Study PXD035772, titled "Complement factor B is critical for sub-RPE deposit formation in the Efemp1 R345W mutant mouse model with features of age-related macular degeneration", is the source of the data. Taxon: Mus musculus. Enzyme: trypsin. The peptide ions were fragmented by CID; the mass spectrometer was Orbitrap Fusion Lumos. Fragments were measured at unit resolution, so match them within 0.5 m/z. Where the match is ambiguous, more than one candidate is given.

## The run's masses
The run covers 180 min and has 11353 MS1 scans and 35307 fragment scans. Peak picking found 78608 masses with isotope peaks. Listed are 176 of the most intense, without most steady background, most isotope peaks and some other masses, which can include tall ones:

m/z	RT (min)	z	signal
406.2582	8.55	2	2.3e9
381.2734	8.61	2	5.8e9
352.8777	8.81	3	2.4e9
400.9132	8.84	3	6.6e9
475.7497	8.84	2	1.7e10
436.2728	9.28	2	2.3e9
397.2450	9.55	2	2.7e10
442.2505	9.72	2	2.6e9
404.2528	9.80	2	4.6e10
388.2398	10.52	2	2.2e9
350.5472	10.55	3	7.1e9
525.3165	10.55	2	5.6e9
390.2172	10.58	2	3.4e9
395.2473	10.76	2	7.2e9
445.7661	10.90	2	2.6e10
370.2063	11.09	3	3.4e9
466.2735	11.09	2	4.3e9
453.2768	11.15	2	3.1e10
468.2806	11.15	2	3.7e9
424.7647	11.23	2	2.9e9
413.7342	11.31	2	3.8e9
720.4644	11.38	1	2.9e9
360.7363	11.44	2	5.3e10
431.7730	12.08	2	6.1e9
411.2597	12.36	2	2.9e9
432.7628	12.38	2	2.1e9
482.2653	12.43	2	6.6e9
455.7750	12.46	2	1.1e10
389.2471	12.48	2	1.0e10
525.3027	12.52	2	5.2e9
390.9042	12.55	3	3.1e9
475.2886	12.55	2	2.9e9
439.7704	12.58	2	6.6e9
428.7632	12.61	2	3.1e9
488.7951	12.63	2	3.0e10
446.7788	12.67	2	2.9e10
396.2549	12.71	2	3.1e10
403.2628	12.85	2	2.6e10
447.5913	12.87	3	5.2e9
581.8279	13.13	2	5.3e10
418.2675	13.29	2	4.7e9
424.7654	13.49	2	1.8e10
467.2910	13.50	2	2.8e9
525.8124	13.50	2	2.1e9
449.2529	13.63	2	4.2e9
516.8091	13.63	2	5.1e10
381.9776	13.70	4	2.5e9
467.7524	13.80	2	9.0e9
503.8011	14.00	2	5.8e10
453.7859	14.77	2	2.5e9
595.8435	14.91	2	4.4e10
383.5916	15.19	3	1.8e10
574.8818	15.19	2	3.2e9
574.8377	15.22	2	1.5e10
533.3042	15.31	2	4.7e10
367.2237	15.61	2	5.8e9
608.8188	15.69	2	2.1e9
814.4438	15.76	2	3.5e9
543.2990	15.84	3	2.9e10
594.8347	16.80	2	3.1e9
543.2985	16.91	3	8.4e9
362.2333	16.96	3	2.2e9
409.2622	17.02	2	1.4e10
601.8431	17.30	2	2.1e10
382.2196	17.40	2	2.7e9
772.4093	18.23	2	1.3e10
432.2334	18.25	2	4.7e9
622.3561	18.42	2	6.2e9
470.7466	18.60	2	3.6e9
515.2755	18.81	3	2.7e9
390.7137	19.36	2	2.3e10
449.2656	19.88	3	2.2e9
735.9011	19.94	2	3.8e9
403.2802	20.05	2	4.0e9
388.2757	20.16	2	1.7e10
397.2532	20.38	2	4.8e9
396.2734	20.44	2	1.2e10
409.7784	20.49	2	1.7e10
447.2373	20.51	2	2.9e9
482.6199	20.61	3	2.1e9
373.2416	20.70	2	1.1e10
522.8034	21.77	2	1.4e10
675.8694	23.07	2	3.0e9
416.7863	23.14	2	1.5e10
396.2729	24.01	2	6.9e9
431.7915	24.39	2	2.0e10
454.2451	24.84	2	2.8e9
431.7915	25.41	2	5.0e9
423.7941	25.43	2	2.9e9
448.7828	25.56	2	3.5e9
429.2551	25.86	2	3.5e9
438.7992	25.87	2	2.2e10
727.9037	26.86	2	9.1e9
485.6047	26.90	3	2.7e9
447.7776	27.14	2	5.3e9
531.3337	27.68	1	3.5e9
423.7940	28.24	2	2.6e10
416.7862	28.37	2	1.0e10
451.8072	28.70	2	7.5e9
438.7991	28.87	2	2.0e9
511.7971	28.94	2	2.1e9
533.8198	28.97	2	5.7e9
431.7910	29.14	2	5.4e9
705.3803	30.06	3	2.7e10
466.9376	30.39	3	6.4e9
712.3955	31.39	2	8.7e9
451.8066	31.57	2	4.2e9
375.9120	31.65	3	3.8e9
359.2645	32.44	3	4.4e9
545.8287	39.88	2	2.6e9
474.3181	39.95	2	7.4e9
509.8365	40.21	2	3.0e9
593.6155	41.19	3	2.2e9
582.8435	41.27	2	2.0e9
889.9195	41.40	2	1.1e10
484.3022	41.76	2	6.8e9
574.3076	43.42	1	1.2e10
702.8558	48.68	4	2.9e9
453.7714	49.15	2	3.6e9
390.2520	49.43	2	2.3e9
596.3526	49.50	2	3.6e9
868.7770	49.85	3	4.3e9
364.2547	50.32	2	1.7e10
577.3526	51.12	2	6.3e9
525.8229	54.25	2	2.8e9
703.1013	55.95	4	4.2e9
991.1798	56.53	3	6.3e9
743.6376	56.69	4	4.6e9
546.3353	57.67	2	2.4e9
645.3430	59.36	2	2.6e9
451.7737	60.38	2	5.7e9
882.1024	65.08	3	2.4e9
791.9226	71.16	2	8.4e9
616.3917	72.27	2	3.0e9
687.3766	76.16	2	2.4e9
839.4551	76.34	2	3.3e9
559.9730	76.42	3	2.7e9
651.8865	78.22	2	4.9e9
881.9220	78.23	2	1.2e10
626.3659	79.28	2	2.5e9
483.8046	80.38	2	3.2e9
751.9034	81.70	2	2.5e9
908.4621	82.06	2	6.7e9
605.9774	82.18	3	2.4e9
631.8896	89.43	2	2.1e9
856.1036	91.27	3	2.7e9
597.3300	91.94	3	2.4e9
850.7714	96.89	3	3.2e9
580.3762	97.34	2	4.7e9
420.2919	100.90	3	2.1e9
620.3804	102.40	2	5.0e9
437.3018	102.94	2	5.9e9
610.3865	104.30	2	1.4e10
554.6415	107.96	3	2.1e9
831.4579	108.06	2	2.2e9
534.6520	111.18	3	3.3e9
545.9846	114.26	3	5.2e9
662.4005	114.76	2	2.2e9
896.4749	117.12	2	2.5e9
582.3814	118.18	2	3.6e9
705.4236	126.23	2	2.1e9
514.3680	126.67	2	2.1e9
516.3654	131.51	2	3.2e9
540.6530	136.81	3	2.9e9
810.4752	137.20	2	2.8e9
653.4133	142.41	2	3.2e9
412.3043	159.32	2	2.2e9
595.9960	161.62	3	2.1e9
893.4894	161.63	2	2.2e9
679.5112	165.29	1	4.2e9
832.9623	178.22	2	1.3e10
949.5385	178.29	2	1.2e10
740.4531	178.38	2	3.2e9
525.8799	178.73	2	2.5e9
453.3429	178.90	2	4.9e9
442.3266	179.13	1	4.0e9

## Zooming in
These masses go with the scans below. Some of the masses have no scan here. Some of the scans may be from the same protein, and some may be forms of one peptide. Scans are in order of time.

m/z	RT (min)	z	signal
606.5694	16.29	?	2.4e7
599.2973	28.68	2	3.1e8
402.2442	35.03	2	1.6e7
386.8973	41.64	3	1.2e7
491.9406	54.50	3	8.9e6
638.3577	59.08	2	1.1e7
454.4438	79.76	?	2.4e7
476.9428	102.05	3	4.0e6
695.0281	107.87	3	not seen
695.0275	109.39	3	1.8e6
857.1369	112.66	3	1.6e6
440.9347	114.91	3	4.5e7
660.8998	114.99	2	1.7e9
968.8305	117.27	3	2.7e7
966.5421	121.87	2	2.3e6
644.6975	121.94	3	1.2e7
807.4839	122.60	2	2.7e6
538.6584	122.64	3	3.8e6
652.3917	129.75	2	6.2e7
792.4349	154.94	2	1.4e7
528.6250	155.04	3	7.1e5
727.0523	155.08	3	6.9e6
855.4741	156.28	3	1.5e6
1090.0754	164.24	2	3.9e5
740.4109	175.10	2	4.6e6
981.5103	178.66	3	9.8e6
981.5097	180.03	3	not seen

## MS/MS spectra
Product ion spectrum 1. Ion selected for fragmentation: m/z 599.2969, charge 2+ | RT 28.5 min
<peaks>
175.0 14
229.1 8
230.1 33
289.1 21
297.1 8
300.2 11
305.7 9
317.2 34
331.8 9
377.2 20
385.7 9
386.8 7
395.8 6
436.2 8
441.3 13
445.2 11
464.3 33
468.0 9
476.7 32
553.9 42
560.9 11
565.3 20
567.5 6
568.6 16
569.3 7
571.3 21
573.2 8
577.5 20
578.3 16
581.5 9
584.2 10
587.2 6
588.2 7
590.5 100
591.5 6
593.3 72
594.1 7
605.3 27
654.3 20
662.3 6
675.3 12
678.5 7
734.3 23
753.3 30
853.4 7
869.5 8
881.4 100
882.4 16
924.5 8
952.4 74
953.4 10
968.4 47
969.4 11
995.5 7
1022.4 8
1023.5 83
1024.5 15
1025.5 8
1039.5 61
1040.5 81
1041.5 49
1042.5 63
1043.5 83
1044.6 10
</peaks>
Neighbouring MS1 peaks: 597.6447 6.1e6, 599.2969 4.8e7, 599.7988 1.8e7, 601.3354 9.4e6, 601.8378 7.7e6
Fragment annotation: prec-H2O(2+) 590.5, y7 881.4, b7 1023.5, b6 952.4, b3 593.3, y3 or b1 317.2, b2 464.3, b4 753.3, y5 605.3, y6 734.3, a1 289.1, a3 565.3, y7 13C 882.4, b7 13C 1024.5, y1 175.0, y7(2+) 441.3, y3-NH3 300.2, y4 445.2, b6 13C 953.4, a6 924.5, y2-NH3 229.1, a2 436.2, b3 13C 594.1, a5 853.4, a7 995.5, y5-NH3 588.2, y5-H2O 587.2
Putative peptide: [TMT6plex]-SFEC[Carbamidomethyl]QAAR - 99%

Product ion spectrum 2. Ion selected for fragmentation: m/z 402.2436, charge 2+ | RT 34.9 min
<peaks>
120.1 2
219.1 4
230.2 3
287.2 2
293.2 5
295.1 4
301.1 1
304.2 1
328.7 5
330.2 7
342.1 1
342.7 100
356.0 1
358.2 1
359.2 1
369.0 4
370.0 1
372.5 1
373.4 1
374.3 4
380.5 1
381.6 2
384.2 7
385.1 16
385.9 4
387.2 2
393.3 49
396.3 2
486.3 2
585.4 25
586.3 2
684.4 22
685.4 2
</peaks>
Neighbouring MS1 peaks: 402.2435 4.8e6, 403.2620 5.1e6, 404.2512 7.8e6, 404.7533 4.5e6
Fragment annotation: none made
Putative peptide: none found

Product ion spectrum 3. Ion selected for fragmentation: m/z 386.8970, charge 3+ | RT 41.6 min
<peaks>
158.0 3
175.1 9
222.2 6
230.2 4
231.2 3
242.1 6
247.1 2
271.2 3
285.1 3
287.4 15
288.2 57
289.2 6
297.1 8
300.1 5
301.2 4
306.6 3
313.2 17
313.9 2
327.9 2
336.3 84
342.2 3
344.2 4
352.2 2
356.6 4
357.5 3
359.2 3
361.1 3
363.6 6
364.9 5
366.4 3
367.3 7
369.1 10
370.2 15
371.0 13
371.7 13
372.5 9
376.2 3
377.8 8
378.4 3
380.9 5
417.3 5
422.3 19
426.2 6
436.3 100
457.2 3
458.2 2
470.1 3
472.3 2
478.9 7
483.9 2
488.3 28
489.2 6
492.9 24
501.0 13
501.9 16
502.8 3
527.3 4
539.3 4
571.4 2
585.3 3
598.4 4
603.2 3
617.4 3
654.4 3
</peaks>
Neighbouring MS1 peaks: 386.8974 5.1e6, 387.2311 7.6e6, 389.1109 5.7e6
Fragment annotation: b6(2+) 436.3, b4(2+) 336.3, y2 288.2, y4 488.3, b7(2+) 492.9, b5(2+) 371.7, y1 175.1, y4 13C 489.2, y3 417.3, y5 603.2
Putative peptide: [TMT6plex]-GRLDAELR - 99%

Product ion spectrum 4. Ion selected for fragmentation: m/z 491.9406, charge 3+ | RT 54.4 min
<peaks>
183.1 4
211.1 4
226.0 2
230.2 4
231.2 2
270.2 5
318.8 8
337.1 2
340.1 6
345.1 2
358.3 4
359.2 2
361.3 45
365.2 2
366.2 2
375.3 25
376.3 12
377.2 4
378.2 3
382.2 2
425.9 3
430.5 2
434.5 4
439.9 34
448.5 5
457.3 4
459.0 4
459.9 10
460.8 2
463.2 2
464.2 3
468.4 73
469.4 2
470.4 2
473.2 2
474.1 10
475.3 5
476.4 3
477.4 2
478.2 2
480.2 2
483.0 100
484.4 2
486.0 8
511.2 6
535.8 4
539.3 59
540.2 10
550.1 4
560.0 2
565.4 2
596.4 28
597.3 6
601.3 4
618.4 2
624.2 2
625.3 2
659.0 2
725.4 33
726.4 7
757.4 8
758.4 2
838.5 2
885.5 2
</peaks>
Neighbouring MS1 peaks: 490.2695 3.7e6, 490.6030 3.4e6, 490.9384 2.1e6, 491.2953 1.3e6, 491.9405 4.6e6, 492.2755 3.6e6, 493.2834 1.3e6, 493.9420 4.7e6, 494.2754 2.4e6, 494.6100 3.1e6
Fragment annotation: y6(2+) or b7(2+) 468.4, y2 or b3 539.3, b6(2+) 439.9, y4 725.4, y3 596.4, b5(2+) 375.3, y1 376.3, b4(2+) 318.8, y4 13C 726.4, y3 13C 597.3, a3 511.2, y1 13C 377.2, b1 345.1, y8(2+) 565.4, y5 838.5, b4-H2O 618.4
Putative peptide: [TMT6plex]-DGHPLEGYK[TMT6plex] - 99%

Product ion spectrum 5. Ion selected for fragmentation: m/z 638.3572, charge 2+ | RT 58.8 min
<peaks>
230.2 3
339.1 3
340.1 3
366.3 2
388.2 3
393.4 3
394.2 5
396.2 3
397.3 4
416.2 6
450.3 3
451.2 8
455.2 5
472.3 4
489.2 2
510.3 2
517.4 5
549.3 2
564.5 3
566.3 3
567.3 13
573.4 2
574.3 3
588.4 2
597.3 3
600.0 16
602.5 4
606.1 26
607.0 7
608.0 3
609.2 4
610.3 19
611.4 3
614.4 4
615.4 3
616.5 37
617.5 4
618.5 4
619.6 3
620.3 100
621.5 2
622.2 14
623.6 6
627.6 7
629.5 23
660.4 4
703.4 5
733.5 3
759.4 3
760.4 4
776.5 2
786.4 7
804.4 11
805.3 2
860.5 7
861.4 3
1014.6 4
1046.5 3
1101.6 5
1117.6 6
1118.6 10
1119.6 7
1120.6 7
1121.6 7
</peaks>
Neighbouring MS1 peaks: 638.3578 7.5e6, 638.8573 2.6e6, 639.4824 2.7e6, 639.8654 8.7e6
Fragment annotation: b4 616.5, prec-H2O(2+) 629.5, b6 804.4, y8 860.5, b6-H2O 786.4, b2 416.2, b3 517.4, b5 703.4, b9 1101.6, y4 472.3, b4 13C 617.5, y6 660.4, b8 1014.6, y7 759.4, a2 388.2, y8 13C 861.4, b6 13C 805.3, y5 573.4, a3 489.2, a6 776.5, a4 588.4
Putative peptide: [TMT6plex]-GETVSTPLSR - 99%

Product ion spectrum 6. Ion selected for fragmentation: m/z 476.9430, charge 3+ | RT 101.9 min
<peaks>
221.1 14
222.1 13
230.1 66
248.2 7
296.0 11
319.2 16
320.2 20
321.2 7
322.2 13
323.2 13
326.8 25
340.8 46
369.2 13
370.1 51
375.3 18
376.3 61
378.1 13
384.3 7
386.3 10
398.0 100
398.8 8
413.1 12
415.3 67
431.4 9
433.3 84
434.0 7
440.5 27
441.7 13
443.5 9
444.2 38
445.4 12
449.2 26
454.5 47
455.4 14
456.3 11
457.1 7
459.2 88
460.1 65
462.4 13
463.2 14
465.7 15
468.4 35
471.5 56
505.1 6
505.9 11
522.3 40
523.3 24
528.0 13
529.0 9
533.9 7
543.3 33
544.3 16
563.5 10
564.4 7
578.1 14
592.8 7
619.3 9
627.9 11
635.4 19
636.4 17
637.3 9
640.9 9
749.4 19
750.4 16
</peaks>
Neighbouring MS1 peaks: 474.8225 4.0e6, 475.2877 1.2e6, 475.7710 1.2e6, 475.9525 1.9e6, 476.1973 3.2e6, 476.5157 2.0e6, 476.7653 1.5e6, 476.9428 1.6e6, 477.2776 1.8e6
Fragment annotation: b5(2+) 398.0, b6(2+) 454.5, b4(2+) 340.8, y4 522.3, y7(2+) or a2 444.2, b3 543.3, y5 635.4, y6 749.4, y3 375.3, b3 13C 544.3, b7(2+) 528.0, b9(2+) 627.9
Putative peptide: [TMT6plex]-EIAHNLFVTR - 98%

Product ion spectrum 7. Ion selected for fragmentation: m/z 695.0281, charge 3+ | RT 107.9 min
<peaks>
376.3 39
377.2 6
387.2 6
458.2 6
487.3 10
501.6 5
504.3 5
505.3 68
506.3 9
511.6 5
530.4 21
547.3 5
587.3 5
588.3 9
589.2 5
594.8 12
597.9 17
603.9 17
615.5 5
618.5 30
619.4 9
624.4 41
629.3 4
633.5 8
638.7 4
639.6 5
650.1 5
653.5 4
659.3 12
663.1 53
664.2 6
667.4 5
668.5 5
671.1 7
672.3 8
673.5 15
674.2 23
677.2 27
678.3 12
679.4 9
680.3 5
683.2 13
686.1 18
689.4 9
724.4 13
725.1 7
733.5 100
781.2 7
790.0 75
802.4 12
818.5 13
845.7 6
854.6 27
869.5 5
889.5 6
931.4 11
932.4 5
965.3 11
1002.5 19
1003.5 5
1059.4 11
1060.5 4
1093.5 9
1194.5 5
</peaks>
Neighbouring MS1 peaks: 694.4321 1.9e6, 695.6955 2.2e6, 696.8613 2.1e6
Fragment annotation: b13(2+) 733.5, b14(2+) 790.0, y2 505.3, y1 376.3, y3 618.5, b15(2+) 854.6, b10(2+) 597.9, y5 818.5, y12(2+) or b13-H2O(2+) 724.4, b7 965.3, y2-H2O 487.3, b9 1093.5, y2 13C 506.3, y3 13C 619.4, y4 689.4, b11(2+) 633.5, y6 889.5, b9(2+) 547.3, y11(2+) 667.4, b10 1194.5
Putative peptide: [TMT6plex]-FSDGNSQGATAEAIEK[TMT6plex] - 99%

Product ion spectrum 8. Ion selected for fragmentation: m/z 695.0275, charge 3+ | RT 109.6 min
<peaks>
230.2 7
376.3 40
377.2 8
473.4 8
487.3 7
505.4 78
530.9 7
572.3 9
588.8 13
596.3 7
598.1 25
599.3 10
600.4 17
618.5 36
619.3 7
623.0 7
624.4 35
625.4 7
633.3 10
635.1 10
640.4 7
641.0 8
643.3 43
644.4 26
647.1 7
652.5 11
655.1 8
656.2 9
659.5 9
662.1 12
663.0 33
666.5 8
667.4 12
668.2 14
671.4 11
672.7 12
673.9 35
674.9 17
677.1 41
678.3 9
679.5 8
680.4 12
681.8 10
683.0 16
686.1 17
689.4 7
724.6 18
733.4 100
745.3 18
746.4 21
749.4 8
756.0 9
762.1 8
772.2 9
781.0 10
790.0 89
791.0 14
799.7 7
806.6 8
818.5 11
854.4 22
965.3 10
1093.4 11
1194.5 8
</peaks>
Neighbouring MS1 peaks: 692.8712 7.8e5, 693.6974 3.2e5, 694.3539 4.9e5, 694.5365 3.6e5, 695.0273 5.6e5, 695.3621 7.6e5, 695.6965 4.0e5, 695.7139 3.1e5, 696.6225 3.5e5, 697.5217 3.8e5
The same precursor as scan 7, but 2 min later. Recurring here: that scan's b11(2+), b13(2+), b14(2+), y1, y2, y3, y5 and y11(2+).
Fragment annotation: b13(2+) 733.4, b14(2+) 790.0, y2 505.4, y1 376.3, y3 618.5, b10(2+) 598.1, b15(2+) or y15(2+) 854.4, y12(2+) or b13-H2O(2+) 724.6, y3-H2O 600.4, b10-H2O(2+) 588.8, y11(2+) 667.4, y5 818.5, b9 1093.4, y4-H2O 671.4, b11(2+) 633.3, b14-H2O(2+) 781.0, b7 965.3, b10 1194.5, y3 13C 619.3, y2-H2O 487.3
Putative peptide: [TMT6plex]-FSDGNSQGATAEAIEK[TMT6plex] - 99%

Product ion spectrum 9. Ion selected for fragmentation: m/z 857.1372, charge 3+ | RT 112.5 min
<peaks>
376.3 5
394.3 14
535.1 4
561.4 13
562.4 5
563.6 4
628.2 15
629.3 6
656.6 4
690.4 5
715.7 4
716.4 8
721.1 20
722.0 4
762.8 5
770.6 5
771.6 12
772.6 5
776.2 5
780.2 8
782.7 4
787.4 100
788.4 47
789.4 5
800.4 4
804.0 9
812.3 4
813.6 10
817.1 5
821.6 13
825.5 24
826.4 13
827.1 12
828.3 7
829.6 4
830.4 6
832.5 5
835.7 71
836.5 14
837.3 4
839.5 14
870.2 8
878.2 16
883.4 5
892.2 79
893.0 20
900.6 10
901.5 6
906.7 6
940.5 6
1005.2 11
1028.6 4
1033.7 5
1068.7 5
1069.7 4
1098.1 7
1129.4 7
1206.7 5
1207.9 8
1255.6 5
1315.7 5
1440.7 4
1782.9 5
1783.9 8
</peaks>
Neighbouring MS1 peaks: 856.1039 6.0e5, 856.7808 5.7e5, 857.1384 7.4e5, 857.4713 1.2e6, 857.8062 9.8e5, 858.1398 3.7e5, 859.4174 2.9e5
Fragment annotation: y5 787.4, b14(2+) 892.2, b13(2+) 835.7, y5 13C 788.4, b11(2+) 721.1, b3 628.2, y5(2+) 394.3, y3 561.4, b12(2+) 771.6, b16(2+) 1005.2, y6 900.6, y8 1129.4, y6 13C 901.5, b3 13C 629.3, y4 690.4, b14 1782.9, y10 1315.7, b7 1068.7, b17(2+) 1033.7, y1 376.3, y3 13C 562.4, b10(2+) 656.6, y7 1028.6, b7 13C 1069.7, b11 1440.7
Putative peptide: [TMT6plex]-RELQALQGEGETQLPEGQK[TMT6plex] - 99%

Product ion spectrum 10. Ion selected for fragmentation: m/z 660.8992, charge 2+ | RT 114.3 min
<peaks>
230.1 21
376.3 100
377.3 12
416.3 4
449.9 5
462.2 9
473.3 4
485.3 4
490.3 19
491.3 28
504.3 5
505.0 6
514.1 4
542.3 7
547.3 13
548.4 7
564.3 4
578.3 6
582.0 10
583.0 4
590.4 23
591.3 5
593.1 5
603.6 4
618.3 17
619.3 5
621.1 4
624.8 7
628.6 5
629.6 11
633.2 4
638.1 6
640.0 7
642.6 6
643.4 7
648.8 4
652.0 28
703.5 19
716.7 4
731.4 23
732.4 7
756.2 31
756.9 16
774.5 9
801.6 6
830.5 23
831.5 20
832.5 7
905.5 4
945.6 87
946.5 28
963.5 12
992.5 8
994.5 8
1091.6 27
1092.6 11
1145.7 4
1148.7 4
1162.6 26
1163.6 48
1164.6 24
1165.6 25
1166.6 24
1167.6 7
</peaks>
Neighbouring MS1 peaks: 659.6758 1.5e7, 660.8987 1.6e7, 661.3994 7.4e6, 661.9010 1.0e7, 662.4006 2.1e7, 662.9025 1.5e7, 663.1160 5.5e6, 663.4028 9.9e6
Fragment annotation: y1 376.3, b7 945.6, y2 491.3, b7 13C 946.5, prec-H2O(2+) 652.0, b6 830.5, y3 590.4, b5 731.4, y4 703.5, b2 490.3, b4 618.3, b3 547.3, y1 13C 377.3, y5 774.5, a2 462.2, y7 994.5, b5 13C 732.4, y3 13C 591.3, b4 13C 619.3, y6(2+) 416.3
Putative peptide: [TMT6plex]-PYGALVDK[TMT6plex] - 99%

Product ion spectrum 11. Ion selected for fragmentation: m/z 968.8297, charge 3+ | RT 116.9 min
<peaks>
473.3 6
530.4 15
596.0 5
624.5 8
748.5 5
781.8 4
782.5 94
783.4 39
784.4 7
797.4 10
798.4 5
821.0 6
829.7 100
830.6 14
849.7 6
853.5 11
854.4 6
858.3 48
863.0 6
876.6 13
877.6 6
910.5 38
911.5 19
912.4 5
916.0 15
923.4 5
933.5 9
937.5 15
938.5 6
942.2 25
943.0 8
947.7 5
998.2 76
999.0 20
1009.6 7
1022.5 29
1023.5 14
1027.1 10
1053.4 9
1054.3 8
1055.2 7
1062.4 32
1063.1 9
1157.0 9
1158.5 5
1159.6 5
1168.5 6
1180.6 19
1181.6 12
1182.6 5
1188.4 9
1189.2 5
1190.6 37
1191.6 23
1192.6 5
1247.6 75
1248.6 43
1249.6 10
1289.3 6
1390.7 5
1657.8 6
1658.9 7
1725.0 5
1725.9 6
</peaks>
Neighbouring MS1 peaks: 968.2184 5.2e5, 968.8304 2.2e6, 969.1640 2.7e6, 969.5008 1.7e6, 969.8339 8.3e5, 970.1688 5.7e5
Fragment annotation: none made
Putative peptide: no reliable match

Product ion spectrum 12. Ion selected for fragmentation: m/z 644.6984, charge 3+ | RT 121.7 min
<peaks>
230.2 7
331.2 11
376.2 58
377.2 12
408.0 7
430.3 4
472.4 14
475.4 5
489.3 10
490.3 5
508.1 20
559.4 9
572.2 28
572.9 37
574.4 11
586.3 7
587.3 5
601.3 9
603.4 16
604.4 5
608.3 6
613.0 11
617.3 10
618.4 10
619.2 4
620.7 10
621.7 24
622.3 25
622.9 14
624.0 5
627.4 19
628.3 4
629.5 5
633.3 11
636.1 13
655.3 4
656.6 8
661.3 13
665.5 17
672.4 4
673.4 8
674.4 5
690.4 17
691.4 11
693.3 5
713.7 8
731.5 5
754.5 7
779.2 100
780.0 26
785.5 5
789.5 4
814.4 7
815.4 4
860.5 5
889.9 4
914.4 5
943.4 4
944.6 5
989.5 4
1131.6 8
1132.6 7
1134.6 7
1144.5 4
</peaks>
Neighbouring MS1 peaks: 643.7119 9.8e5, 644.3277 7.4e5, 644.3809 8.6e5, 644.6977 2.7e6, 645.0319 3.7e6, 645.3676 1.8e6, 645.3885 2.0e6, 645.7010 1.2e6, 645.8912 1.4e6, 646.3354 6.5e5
Fragment annotation: b12(2+) 779.2, y1 376.2, b8(2+) 572.2, b9(2+) 622.3, b7(2+) 508.1, b10(2+) 665.5, y4 690.4, y3 603.4, b6(2+) 472.4, y1 13C 377.2, b1 331.2, b9-H2O(2+) 613.0, y2 489.3, a3 559.4, b5 814.4, y3-NH3 586.3, y3 13C 604.4, y2 13C 490.3, b6 943.4, y4-H2O 672.4, y7 989.5, y5 789.5, b5 13C 815.4
Putative peptide: [TMT6plex]-TQQQVEAEVSNIK[TMT6plex] - 99%

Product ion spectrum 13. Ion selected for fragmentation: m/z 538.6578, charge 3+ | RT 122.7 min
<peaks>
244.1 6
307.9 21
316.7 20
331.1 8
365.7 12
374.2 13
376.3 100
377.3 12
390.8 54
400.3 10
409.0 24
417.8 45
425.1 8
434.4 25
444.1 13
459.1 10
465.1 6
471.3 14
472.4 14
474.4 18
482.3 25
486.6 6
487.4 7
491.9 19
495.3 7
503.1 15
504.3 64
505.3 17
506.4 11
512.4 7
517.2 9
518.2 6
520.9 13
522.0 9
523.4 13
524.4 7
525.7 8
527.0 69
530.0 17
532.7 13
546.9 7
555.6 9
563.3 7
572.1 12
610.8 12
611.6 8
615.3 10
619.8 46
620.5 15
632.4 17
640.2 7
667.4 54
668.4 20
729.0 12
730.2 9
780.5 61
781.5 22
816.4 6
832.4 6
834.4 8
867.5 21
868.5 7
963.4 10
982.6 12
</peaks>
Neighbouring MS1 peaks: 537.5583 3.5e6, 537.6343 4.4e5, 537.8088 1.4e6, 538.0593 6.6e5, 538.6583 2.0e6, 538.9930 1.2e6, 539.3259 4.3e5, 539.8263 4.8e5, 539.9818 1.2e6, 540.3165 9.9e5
Fragment annotation: y1 376.3, y2 504.3, b5 780.5, b5(2+) 390.8, b4 667.4, b9(2+) 619.8, y5(2+) 417.8, b6(2+) 434.4, b5 13C 781.5, b6 867.5, y3(2+) 316.7, b4 13C 668.4, b7(2+) 491.9, y6(2+) 474.4, y3 632.4, y2 13C 505.3, b2 471.3, y4(2+) 374.2, prec-H2O(3+) 532.7, y1 13C 377.3, b7 982.6, b9-H2O(2+) 610.8, y3-NH3 615.3, y5 834.4, b6 13C 868.5, y8-H2O(2+) 563.3, y2-NH3 487.4, b8-H2O(2+) 546.9, y5-H2O 816.4
Putative peptide: [TMT6plex]-QLPVLSDQQK[TMT6plex] - 99%

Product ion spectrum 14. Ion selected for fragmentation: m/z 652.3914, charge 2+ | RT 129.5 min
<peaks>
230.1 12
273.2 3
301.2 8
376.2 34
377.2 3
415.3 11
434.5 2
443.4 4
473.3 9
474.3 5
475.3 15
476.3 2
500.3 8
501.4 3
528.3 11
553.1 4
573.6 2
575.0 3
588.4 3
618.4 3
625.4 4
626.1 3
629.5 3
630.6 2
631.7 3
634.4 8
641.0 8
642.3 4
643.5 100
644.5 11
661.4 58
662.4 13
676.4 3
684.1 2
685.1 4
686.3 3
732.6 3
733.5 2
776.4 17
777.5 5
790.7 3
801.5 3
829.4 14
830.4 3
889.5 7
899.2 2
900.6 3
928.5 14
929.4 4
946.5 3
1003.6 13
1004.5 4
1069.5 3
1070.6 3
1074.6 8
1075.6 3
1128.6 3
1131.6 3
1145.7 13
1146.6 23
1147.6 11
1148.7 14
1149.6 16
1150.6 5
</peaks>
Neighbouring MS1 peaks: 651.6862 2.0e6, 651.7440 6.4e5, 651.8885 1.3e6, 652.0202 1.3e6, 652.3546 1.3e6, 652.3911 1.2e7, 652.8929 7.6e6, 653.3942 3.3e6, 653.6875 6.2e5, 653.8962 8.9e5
Fragment annotation: prec-H2O(2+) 643.5, y3 661.4, y1 376.2, y4 776.4, y2 475.3, b6 928.5, b5 829.4, y6 1003.6, y3 13C 662.4, b2 415.3, b3 528.3, b1 301.2, a3 500.3, y5 889.5, y4 13C 777.5, b6 13C 929.4, b4-H2O 625.4, y6 13C 1004.5, b5 13C 830.4, a1 273.2, y1 13C 377.2, a5 801.5, y2 13C 476.3
Putative peptide: [TMT6plex]-ANIDWVK[TMT6plex] - 99%

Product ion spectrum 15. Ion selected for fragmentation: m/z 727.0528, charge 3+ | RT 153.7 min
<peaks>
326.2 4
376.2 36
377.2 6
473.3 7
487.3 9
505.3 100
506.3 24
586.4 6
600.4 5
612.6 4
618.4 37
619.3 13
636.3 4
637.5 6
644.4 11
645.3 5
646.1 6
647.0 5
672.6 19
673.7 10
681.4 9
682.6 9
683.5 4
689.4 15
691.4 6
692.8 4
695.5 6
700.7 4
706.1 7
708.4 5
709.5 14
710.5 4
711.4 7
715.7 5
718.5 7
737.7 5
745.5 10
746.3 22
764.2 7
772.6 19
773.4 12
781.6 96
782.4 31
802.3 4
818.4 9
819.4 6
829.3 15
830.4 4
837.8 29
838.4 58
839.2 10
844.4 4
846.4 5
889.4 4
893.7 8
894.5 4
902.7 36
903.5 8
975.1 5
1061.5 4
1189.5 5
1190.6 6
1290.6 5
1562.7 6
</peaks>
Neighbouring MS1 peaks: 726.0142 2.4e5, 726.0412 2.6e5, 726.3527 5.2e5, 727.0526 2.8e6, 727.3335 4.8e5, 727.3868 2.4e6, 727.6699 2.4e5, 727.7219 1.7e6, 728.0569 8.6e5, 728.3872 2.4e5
Compared with scan 7, the neutral mass is about 96.07 Da heavier. Shared peaks include that scan's y1, y2, y3, y4 and y6. Moved by the same mass, divided by the ion's charge: that scan's b9 to 1189.5 (b12 here), b10 to 1290.6 (b13 here), b11(2+) to 681.4 (b14(2+) here), b13(2+) to 781.6 (b16(2+) here), b14(2+) to 837.8 (b17(2+) here).
Fragment annotation: y2 505.3, b16(2+) 781.6, y3 618.4, y1 376.2, b18(2+) 902.7, b17(2+) 837.8, y2 13C 506.3, b15(2+) 746.3, b16-H2O(2+) 772.6, b8-NH3 829.3, y4 689.4, y3 13C 619.3, y5 or a8 818.4, y2-H2O 487.3, b14(2+) 681.4, b4 473.3, y1 13C 377.2, b12-H2O(2+) 586.4, y17-H2O(2+) 975.1, b13 1290.6, b8 846.4, b12 1189.5, y3-H2O 600.4, b8-NH3 13C 830.4, b3 326.2, y6 889.4
Putative peptide: VLLFSDGNSQGATAEAIEK[TMT6plex] - 99%

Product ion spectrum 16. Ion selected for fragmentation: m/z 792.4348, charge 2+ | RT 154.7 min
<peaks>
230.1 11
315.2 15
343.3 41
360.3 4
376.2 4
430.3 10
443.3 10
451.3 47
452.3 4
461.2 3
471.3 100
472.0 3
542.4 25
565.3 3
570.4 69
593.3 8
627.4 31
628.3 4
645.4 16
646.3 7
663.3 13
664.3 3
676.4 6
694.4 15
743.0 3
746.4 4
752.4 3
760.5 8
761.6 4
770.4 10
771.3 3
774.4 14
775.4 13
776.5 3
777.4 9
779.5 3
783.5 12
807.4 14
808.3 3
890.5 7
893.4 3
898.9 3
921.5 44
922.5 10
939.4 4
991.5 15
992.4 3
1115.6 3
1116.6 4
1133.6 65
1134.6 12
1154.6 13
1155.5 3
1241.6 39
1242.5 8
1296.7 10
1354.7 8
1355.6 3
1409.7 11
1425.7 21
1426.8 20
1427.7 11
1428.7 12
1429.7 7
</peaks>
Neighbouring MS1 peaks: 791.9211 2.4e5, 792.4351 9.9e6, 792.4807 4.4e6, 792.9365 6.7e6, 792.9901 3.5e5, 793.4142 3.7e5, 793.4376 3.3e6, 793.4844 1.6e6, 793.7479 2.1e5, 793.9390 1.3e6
Fragment annotation: b8 1133.6, y3 451.3, b6 921.5, b1 343.3, y10 1241.6, y5-H2O 645.4, y8 991.5, a1 315.2, b4 694.4, b5 807.4, y9 1154.6, y5 663.3, b8 13C 1134.6, prec-H2O(2+) 783.5, b10 1409.7, b6 13C 922.5, b2 430.3, b9 1296.7, y6 777.4, y10 13C 1242.5, b3 593.3, y7 890.5, b4-H2O 676.4, y3 13C 452.3, b8-NH3 1116.6, a3 565.3, y8 13C 992.4, a6 893.4, b8-H2O 1115.6, a5 779.5, b5 13C 808.3, y5 13C 664.3, y9 13C 1155.5
Putative peptide: [TMT6plex]-LSYTLNPDYIR - 99%

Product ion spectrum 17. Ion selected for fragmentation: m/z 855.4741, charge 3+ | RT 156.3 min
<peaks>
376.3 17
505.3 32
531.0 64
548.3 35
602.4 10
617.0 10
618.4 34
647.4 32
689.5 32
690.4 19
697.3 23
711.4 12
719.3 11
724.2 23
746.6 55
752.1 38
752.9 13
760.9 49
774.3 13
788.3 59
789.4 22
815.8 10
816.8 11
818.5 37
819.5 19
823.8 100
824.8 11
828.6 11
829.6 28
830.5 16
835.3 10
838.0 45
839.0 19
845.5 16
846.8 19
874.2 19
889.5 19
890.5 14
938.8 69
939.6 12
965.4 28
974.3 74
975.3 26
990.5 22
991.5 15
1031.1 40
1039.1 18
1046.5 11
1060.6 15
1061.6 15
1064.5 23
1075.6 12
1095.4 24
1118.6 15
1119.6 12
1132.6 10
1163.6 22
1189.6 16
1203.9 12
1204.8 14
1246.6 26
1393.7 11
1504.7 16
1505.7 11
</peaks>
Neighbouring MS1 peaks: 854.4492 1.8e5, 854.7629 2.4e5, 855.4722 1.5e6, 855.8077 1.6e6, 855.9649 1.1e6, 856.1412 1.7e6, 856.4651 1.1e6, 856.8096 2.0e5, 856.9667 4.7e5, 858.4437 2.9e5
Compared with scan 15, the neutral mass is about 385.26 Da heavier. The peaks in common include that scan's y1, y2, y3, y4 and y6. Shifted by that mass, divided by the ion's charge: that scan's b3 to 711.4 (b4 here), b14(2+) to 874.2 (b15(2+) here), b15(2+) to 938.8 (b16(2+) here), b16(2+) to 974.3 (b17(2+) here), b18(2+) to 1095.4 (b19(2+) here).
Fragment annotation: b17(2+) 974.3, b16(2+) 938.8, b7(2+) 531.0, b13(2+) 788.3, y5 818.5, y3 618.4, y4 689.5, y2 505.3, b14-H2O(2+) 829.6, y10 1246.6, b19(2+) 1095.4, b11(2+) or y12(2+) 724.2, y7 990.5, y5 13C 819.5, y6 889.5, y4 13C 690.4, b15(2+) 874.2, y1 376.3, y13 1504.7, y9 1118.6, b7 1060.6, y8 1061.6, y7 13C 991.5, y6 13C 890.5, y9 13C 1119.6, b4 711.4, y13 13C 1505.7
Putative peptide: [TMT6plex]-RVLLFSDGNSQGATAEAIEK[TMT6plex] - 99%

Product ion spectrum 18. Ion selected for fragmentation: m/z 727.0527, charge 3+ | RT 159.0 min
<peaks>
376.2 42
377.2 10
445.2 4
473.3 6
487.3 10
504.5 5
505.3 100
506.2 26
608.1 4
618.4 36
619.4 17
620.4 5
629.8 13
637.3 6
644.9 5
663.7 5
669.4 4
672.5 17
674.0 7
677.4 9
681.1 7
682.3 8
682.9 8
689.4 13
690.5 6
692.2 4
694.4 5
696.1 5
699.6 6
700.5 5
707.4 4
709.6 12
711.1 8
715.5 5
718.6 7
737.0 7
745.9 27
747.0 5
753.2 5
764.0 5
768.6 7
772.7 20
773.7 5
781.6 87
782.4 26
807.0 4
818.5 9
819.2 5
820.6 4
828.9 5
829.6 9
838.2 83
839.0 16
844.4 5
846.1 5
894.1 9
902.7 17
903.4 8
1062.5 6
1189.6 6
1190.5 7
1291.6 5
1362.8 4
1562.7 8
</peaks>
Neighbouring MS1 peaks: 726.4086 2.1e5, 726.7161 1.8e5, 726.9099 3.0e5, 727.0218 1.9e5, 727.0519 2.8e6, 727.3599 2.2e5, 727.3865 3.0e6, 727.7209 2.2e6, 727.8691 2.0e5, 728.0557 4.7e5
Same precursor as scan 15, but 5 min later. The peaks in common include that scan's b15(2+), b16(2+), b17(2+), b18(2+), y1, y2, y3 and y4.
Fragment annotation: y2 505.3, b16(2+) 781.6, b17(2+) 838.2, y1 376.2, y3 618.4, b15(2+) 745.9, y2 13C 506.2, b18(2+) 902.7, y3 13C 619.4, y4 689.4, y2-H2O 487.3, y1 13C 377.2, y5 818.5, b12 1189.6, b4 473.3, y4 13C 690.5, b17-H2O(2+) 828.9, y13(2+) 753.2
Putative peptide: VLLFSDGNSQGATAEAIEK[TMT6plex] - 99%

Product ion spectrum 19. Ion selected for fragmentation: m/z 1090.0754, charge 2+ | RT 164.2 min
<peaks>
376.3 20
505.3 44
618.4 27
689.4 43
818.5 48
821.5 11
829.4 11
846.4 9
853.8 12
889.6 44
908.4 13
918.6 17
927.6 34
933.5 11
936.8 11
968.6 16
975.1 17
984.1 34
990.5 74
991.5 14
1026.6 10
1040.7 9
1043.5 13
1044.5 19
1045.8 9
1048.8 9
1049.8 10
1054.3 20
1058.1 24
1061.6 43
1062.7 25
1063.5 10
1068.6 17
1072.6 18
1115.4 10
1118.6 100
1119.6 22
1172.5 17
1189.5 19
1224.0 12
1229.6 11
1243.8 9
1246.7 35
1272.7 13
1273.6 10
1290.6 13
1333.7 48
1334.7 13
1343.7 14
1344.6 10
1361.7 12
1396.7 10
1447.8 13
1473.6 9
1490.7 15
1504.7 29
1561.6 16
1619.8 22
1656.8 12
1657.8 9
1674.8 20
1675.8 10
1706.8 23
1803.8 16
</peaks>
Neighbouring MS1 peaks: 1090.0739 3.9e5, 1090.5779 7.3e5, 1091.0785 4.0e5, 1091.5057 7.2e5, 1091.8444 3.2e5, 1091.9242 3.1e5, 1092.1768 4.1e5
The same neutral mass as scan 18, in a different charge state, but 5 min later. Shared peaks include scan 18's b12, y1, y2, y3, y4 and y5.
Fragment annotation: y9 1118.6, y7 990.5, y11 1333.7, y5 818.5, y2 505.3, y6 889.6, y4 689.4, y8 1061.6, y10 1246.7, y16(2+) 927.6, y17(2+) 984.1, y13 1504.7, y3 618.4, y8 13C 1062.7, y15 1706.8, y9 13C 1119.6, y14 1619.8, b17 1674.8, y1 376.3, y8-NH3 or b10-NH3 1044.5, b12 1189.5, b12-NH3 1172.5, y17-H2O(2+) 975.1, y16-H2O(2+) 918.6, b18 1803.8, b16 1561.6, b15 1490.7, y7 13C 991.5, b14-H2O 1343.7, y11 13C 1334.7, b10-H2O 1043.5, y12 1447.8, b13-H2O 1272.7, b13 1290.6, b17-H2O 1656.8, b14 1361.7, b9 933.5, y10-NH3 1229.6, b8-NH3 829.4, b17 13C 1675.8, b14-H2O 13C 1344.6, b8 846.4, b15-NH3 1473.6, y18(2+) 1040.7
Putative peptide: VLLFSDGNSQGATAEAIEK[TMT6plex] - 99%

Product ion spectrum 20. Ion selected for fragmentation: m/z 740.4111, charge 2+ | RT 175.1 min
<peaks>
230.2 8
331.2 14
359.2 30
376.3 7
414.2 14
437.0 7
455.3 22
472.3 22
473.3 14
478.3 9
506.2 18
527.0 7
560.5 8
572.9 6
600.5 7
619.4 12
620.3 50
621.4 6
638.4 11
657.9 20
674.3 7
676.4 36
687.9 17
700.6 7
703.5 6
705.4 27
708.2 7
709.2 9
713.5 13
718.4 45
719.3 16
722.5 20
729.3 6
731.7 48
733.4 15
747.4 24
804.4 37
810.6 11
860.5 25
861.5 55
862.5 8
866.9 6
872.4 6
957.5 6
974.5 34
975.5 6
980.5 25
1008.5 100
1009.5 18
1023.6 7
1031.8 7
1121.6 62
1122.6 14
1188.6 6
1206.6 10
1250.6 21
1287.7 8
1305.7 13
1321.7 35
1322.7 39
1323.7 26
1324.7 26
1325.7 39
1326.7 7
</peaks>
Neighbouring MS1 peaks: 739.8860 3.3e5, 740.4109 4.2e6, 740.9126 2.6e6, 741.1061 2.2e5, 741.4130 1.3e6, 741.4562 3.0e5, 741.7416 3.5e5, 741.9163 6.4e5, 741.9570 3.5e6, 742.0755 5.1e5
Fragment annotation: b7 1008.5, y10 1121.6, b6 861.5, b3 620.3, prec-H2O(2+) 731.7, b5 804.4, y6 676.4, y9 974.5, b1 359.2, a4 705.4, y8 860.5, a7 980.5, y7 747.4, y4 472.3, y4-NH3 455.3, b2 506.2, b7 13C 1009.5, b4 733.4, y10 13C 1122.6, a1 331.2, b10 1305.7, y5 619.4, b9 1206.6, a2 478.3, b10-H2O 1287.7, b6 13C 862.5, y7-H2O 729.3, y9 13C 975.5, y9-NH3 957.5, b3 13C 621.4, b9-H2O 1188.6
Putative peptide: [TMT6plex]-EFNIAGFPTVR - 99%

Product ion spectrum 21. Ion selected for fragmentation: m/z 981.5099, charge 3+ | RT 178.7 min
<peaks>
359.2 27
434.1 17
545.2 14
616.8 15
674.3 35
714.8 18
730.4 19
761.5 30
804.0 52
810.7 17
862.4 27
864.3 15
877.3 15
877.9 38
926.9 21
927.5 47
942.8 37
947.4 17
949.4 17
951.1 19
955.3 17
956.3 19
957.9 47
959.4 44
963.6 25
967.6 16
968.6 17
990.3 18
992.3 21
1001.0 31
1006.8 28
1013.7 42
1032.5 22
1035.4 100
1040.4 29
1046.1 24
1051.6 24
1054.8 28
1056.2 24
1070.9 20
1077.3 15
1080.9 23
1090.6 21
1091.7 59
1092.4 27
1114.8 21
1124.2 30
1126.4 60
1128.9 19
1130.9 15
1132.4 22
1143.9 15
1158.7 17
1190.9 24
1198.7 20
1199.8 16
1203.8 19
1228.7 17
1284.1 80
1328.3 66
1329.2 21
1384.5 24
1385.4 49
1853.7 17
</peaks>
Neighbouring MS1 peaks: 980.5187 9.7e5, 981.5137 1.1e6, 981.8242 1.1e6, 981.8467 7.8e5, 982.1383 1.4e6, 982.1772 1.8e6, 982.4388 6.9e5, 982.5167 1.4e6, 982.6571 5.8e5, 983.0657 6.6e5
Fragment annotation: b7 1035.4, b22(2+) 1328.3, b18-H2O(2+) 1126.4, b17(2+) 1091.7, b12(2+) 804.0, y9-H2O 959.4, b13(2+) 877.9, y6 674.3, y7 761.5, y3 359.2, y19(2+) 1092.4, y8 862.4, b8 1132.4, b14(2+) 926.9, y10 1090.6, y5 545.2
Putative peptide: [TMT6plex]-AIAFQDC[Carbamidomethyl]PVDLFFVLDTSESVALR - 90%

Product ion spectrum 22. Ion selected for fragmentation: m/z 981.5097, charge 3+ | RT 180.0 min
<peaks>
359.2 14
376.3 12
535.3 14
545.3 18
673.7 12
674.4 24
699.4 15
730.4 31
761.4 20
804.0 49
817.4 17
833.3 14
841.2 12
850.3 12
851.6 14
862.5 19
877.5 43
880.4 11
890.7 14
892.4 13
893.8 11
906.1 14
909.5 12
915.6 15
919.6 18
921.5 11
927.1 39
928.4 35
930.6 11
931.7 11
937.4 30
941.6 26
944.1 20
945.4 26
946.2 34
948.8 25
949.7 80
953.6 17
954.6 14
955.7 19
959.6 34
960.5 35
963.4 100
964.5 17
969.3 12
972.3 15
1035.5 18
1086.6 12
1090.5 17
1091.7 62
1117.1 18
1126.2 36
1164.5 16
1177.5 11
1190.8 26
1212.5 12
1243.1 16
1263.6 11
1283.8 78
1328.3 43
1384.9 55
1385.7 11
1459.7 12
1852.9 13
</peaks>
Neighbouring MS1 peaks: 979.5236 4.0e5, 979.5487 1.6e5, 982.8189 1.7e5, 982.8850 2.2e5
Same precursor as scan 21. Shared peaks include scan 21's b17(2+), b22(2+), y3, y5, y6, y7, y8 and y10.
Fragment annotation: b21-H2O(2+) 1283.8, b17(2+) 1091.7, b23(2+) 1384.9, b12(2+) 804.0, b22(2+) 1328.3, b13(2+) 877.5, b14(2+) 927.1, b18-H2O(2+) 1126.2, y9-NH3 960.5, b11(2+) 730.4, b19-H2O(2+) 1190.8, y6 674.4, y7 761.4, y8 862.5, b7 1035.5, y5 545.3, y10 1090.5, b20(2+) 1243.1, y3 359.2, y16(2+) 906.1, b14 1852.9, b11 1459.7
Putative peptide: [TMT6plex]-AIAFQDC[Carbamidomethyl]PVDLFFVLDTSESVALR - 90%

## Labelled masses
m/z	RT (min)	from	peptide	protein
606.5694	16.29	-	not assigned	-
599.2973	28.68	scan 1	[TMT6plex]-SFEC[Carbamidomethyl]QAAR	Col6a1
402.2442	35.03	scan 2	not assigned	-
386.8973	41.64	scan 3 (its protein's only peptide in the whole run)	[TMT6plex]-GRLDAELR	Krt75 (or a close relative) (rests on one peptide)
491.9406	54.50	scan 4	[TMT6plex]-DGHPLEGYK[TMT6plex]	Col6a1
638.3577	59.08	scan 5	[TMT6plex]-GETVSTPLSR	Myo7a
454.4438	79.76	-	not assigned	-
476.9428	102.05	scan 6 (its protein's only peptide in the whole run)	[TMT6plex]-EIAHNLFVTR	Gdpgp1 (rests on one peptide)
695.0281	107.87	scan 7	[TMT6plex]-FSDGNSQGATAEAIEK[TMT6plex]	Col6a1
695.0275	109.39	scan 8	[TMT6plex]-FSDGNSQGATAEAIEK[TMT6plex]	Col6a1
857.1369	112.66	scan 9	[TMT6plex]-RELQALQGEGETQLPEGQK[TMT6plex]	Myo7a
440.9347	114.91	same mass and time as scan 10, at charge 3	[TMT6plex]-PYGALVDK[TMT6plex]	Col6a1
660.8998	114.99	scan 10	[TMT6plex]-PYGALVDK[TMT6plex]	Col6a1
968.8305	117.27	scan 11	not assigned	-
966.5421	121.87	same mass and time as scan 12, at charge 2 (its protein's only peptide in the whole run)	[TMT6plex]-TQQQVEAEVSNIK[TMT6plex]	Cops7b (rests on one peptide)
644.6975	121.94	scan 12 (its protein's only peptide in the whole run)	[TMT6plex]-TQQQVEAEVSNIK[TMT6plex]	Cops7b (rests on one peptide)
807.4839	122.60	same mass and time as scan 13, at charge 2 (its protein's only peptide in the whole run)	[TMT6plex]-QLPVLSDQQK[TMT6plex]	Xpot (rests on one peptide)
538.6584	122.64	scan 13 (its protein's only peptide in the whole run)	[TMT6plex]-QLPVLSDQQK[TMT6plex]	Xpot (rests on one peptide)
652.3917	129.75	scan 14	[TMT6plex]-ANIDWVK[TMT6plex]	Anpep
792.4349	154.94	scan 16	[TMT6plex]-LSYTLNPDYIR	Anpep
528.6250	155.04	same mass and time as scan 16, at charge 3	[TMT6plex]-LSYTLNPDYIR	Anpep
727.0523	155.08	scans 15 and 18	VLLFSDGNSQGATAEAIEK[TMT6plex]	Col6a1
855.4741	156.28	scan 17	[TMT6plex]-RVLLFSDGNSQGATAEAIEK[TMT6plex]	Col6a1
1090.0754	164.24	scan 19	VLLFSDGNSQGATAEAIEK[TMT6plex]	Col6a1
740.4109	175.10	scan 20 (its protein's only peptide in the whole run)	[TMT6plex]-EFNIAGFPTVR	Qsox1 (rests on one peptide)
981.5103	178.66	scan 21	[TMT6plex]-AIAFQDC[Carbamidomethyl]PVDLFFVLDTSESVALR	Col6a1
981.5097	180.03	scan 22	[TMT6plex]-AIAFQDC[Carbamidomethyl]PVDLFFVLDTSESVALR	Col6a1

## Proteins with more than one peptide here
- Scans 1, 4, 7, 8, 10, 15, 17, 18, 19, 21 and 22: 7 peptides of Collagen alpha-1(VI) chain (Col6a1, Q04857). These scans cover residues 27-50, 53-60, 157-165, 248-255 and 935-954 of its 1025 residues.
- Scans 5 and 9: 2 peptides of Unconventional myosin-VIIa (Myo7a, P97479). These scans cover residues 379-388 and 1085-1103 of its 2215 residues.
- Scans 14 and 16: 2 peptides of Aminopeptidase N (Anpep, P97449). These scans cover residues 844-854 and 945-951 of its 966 residues.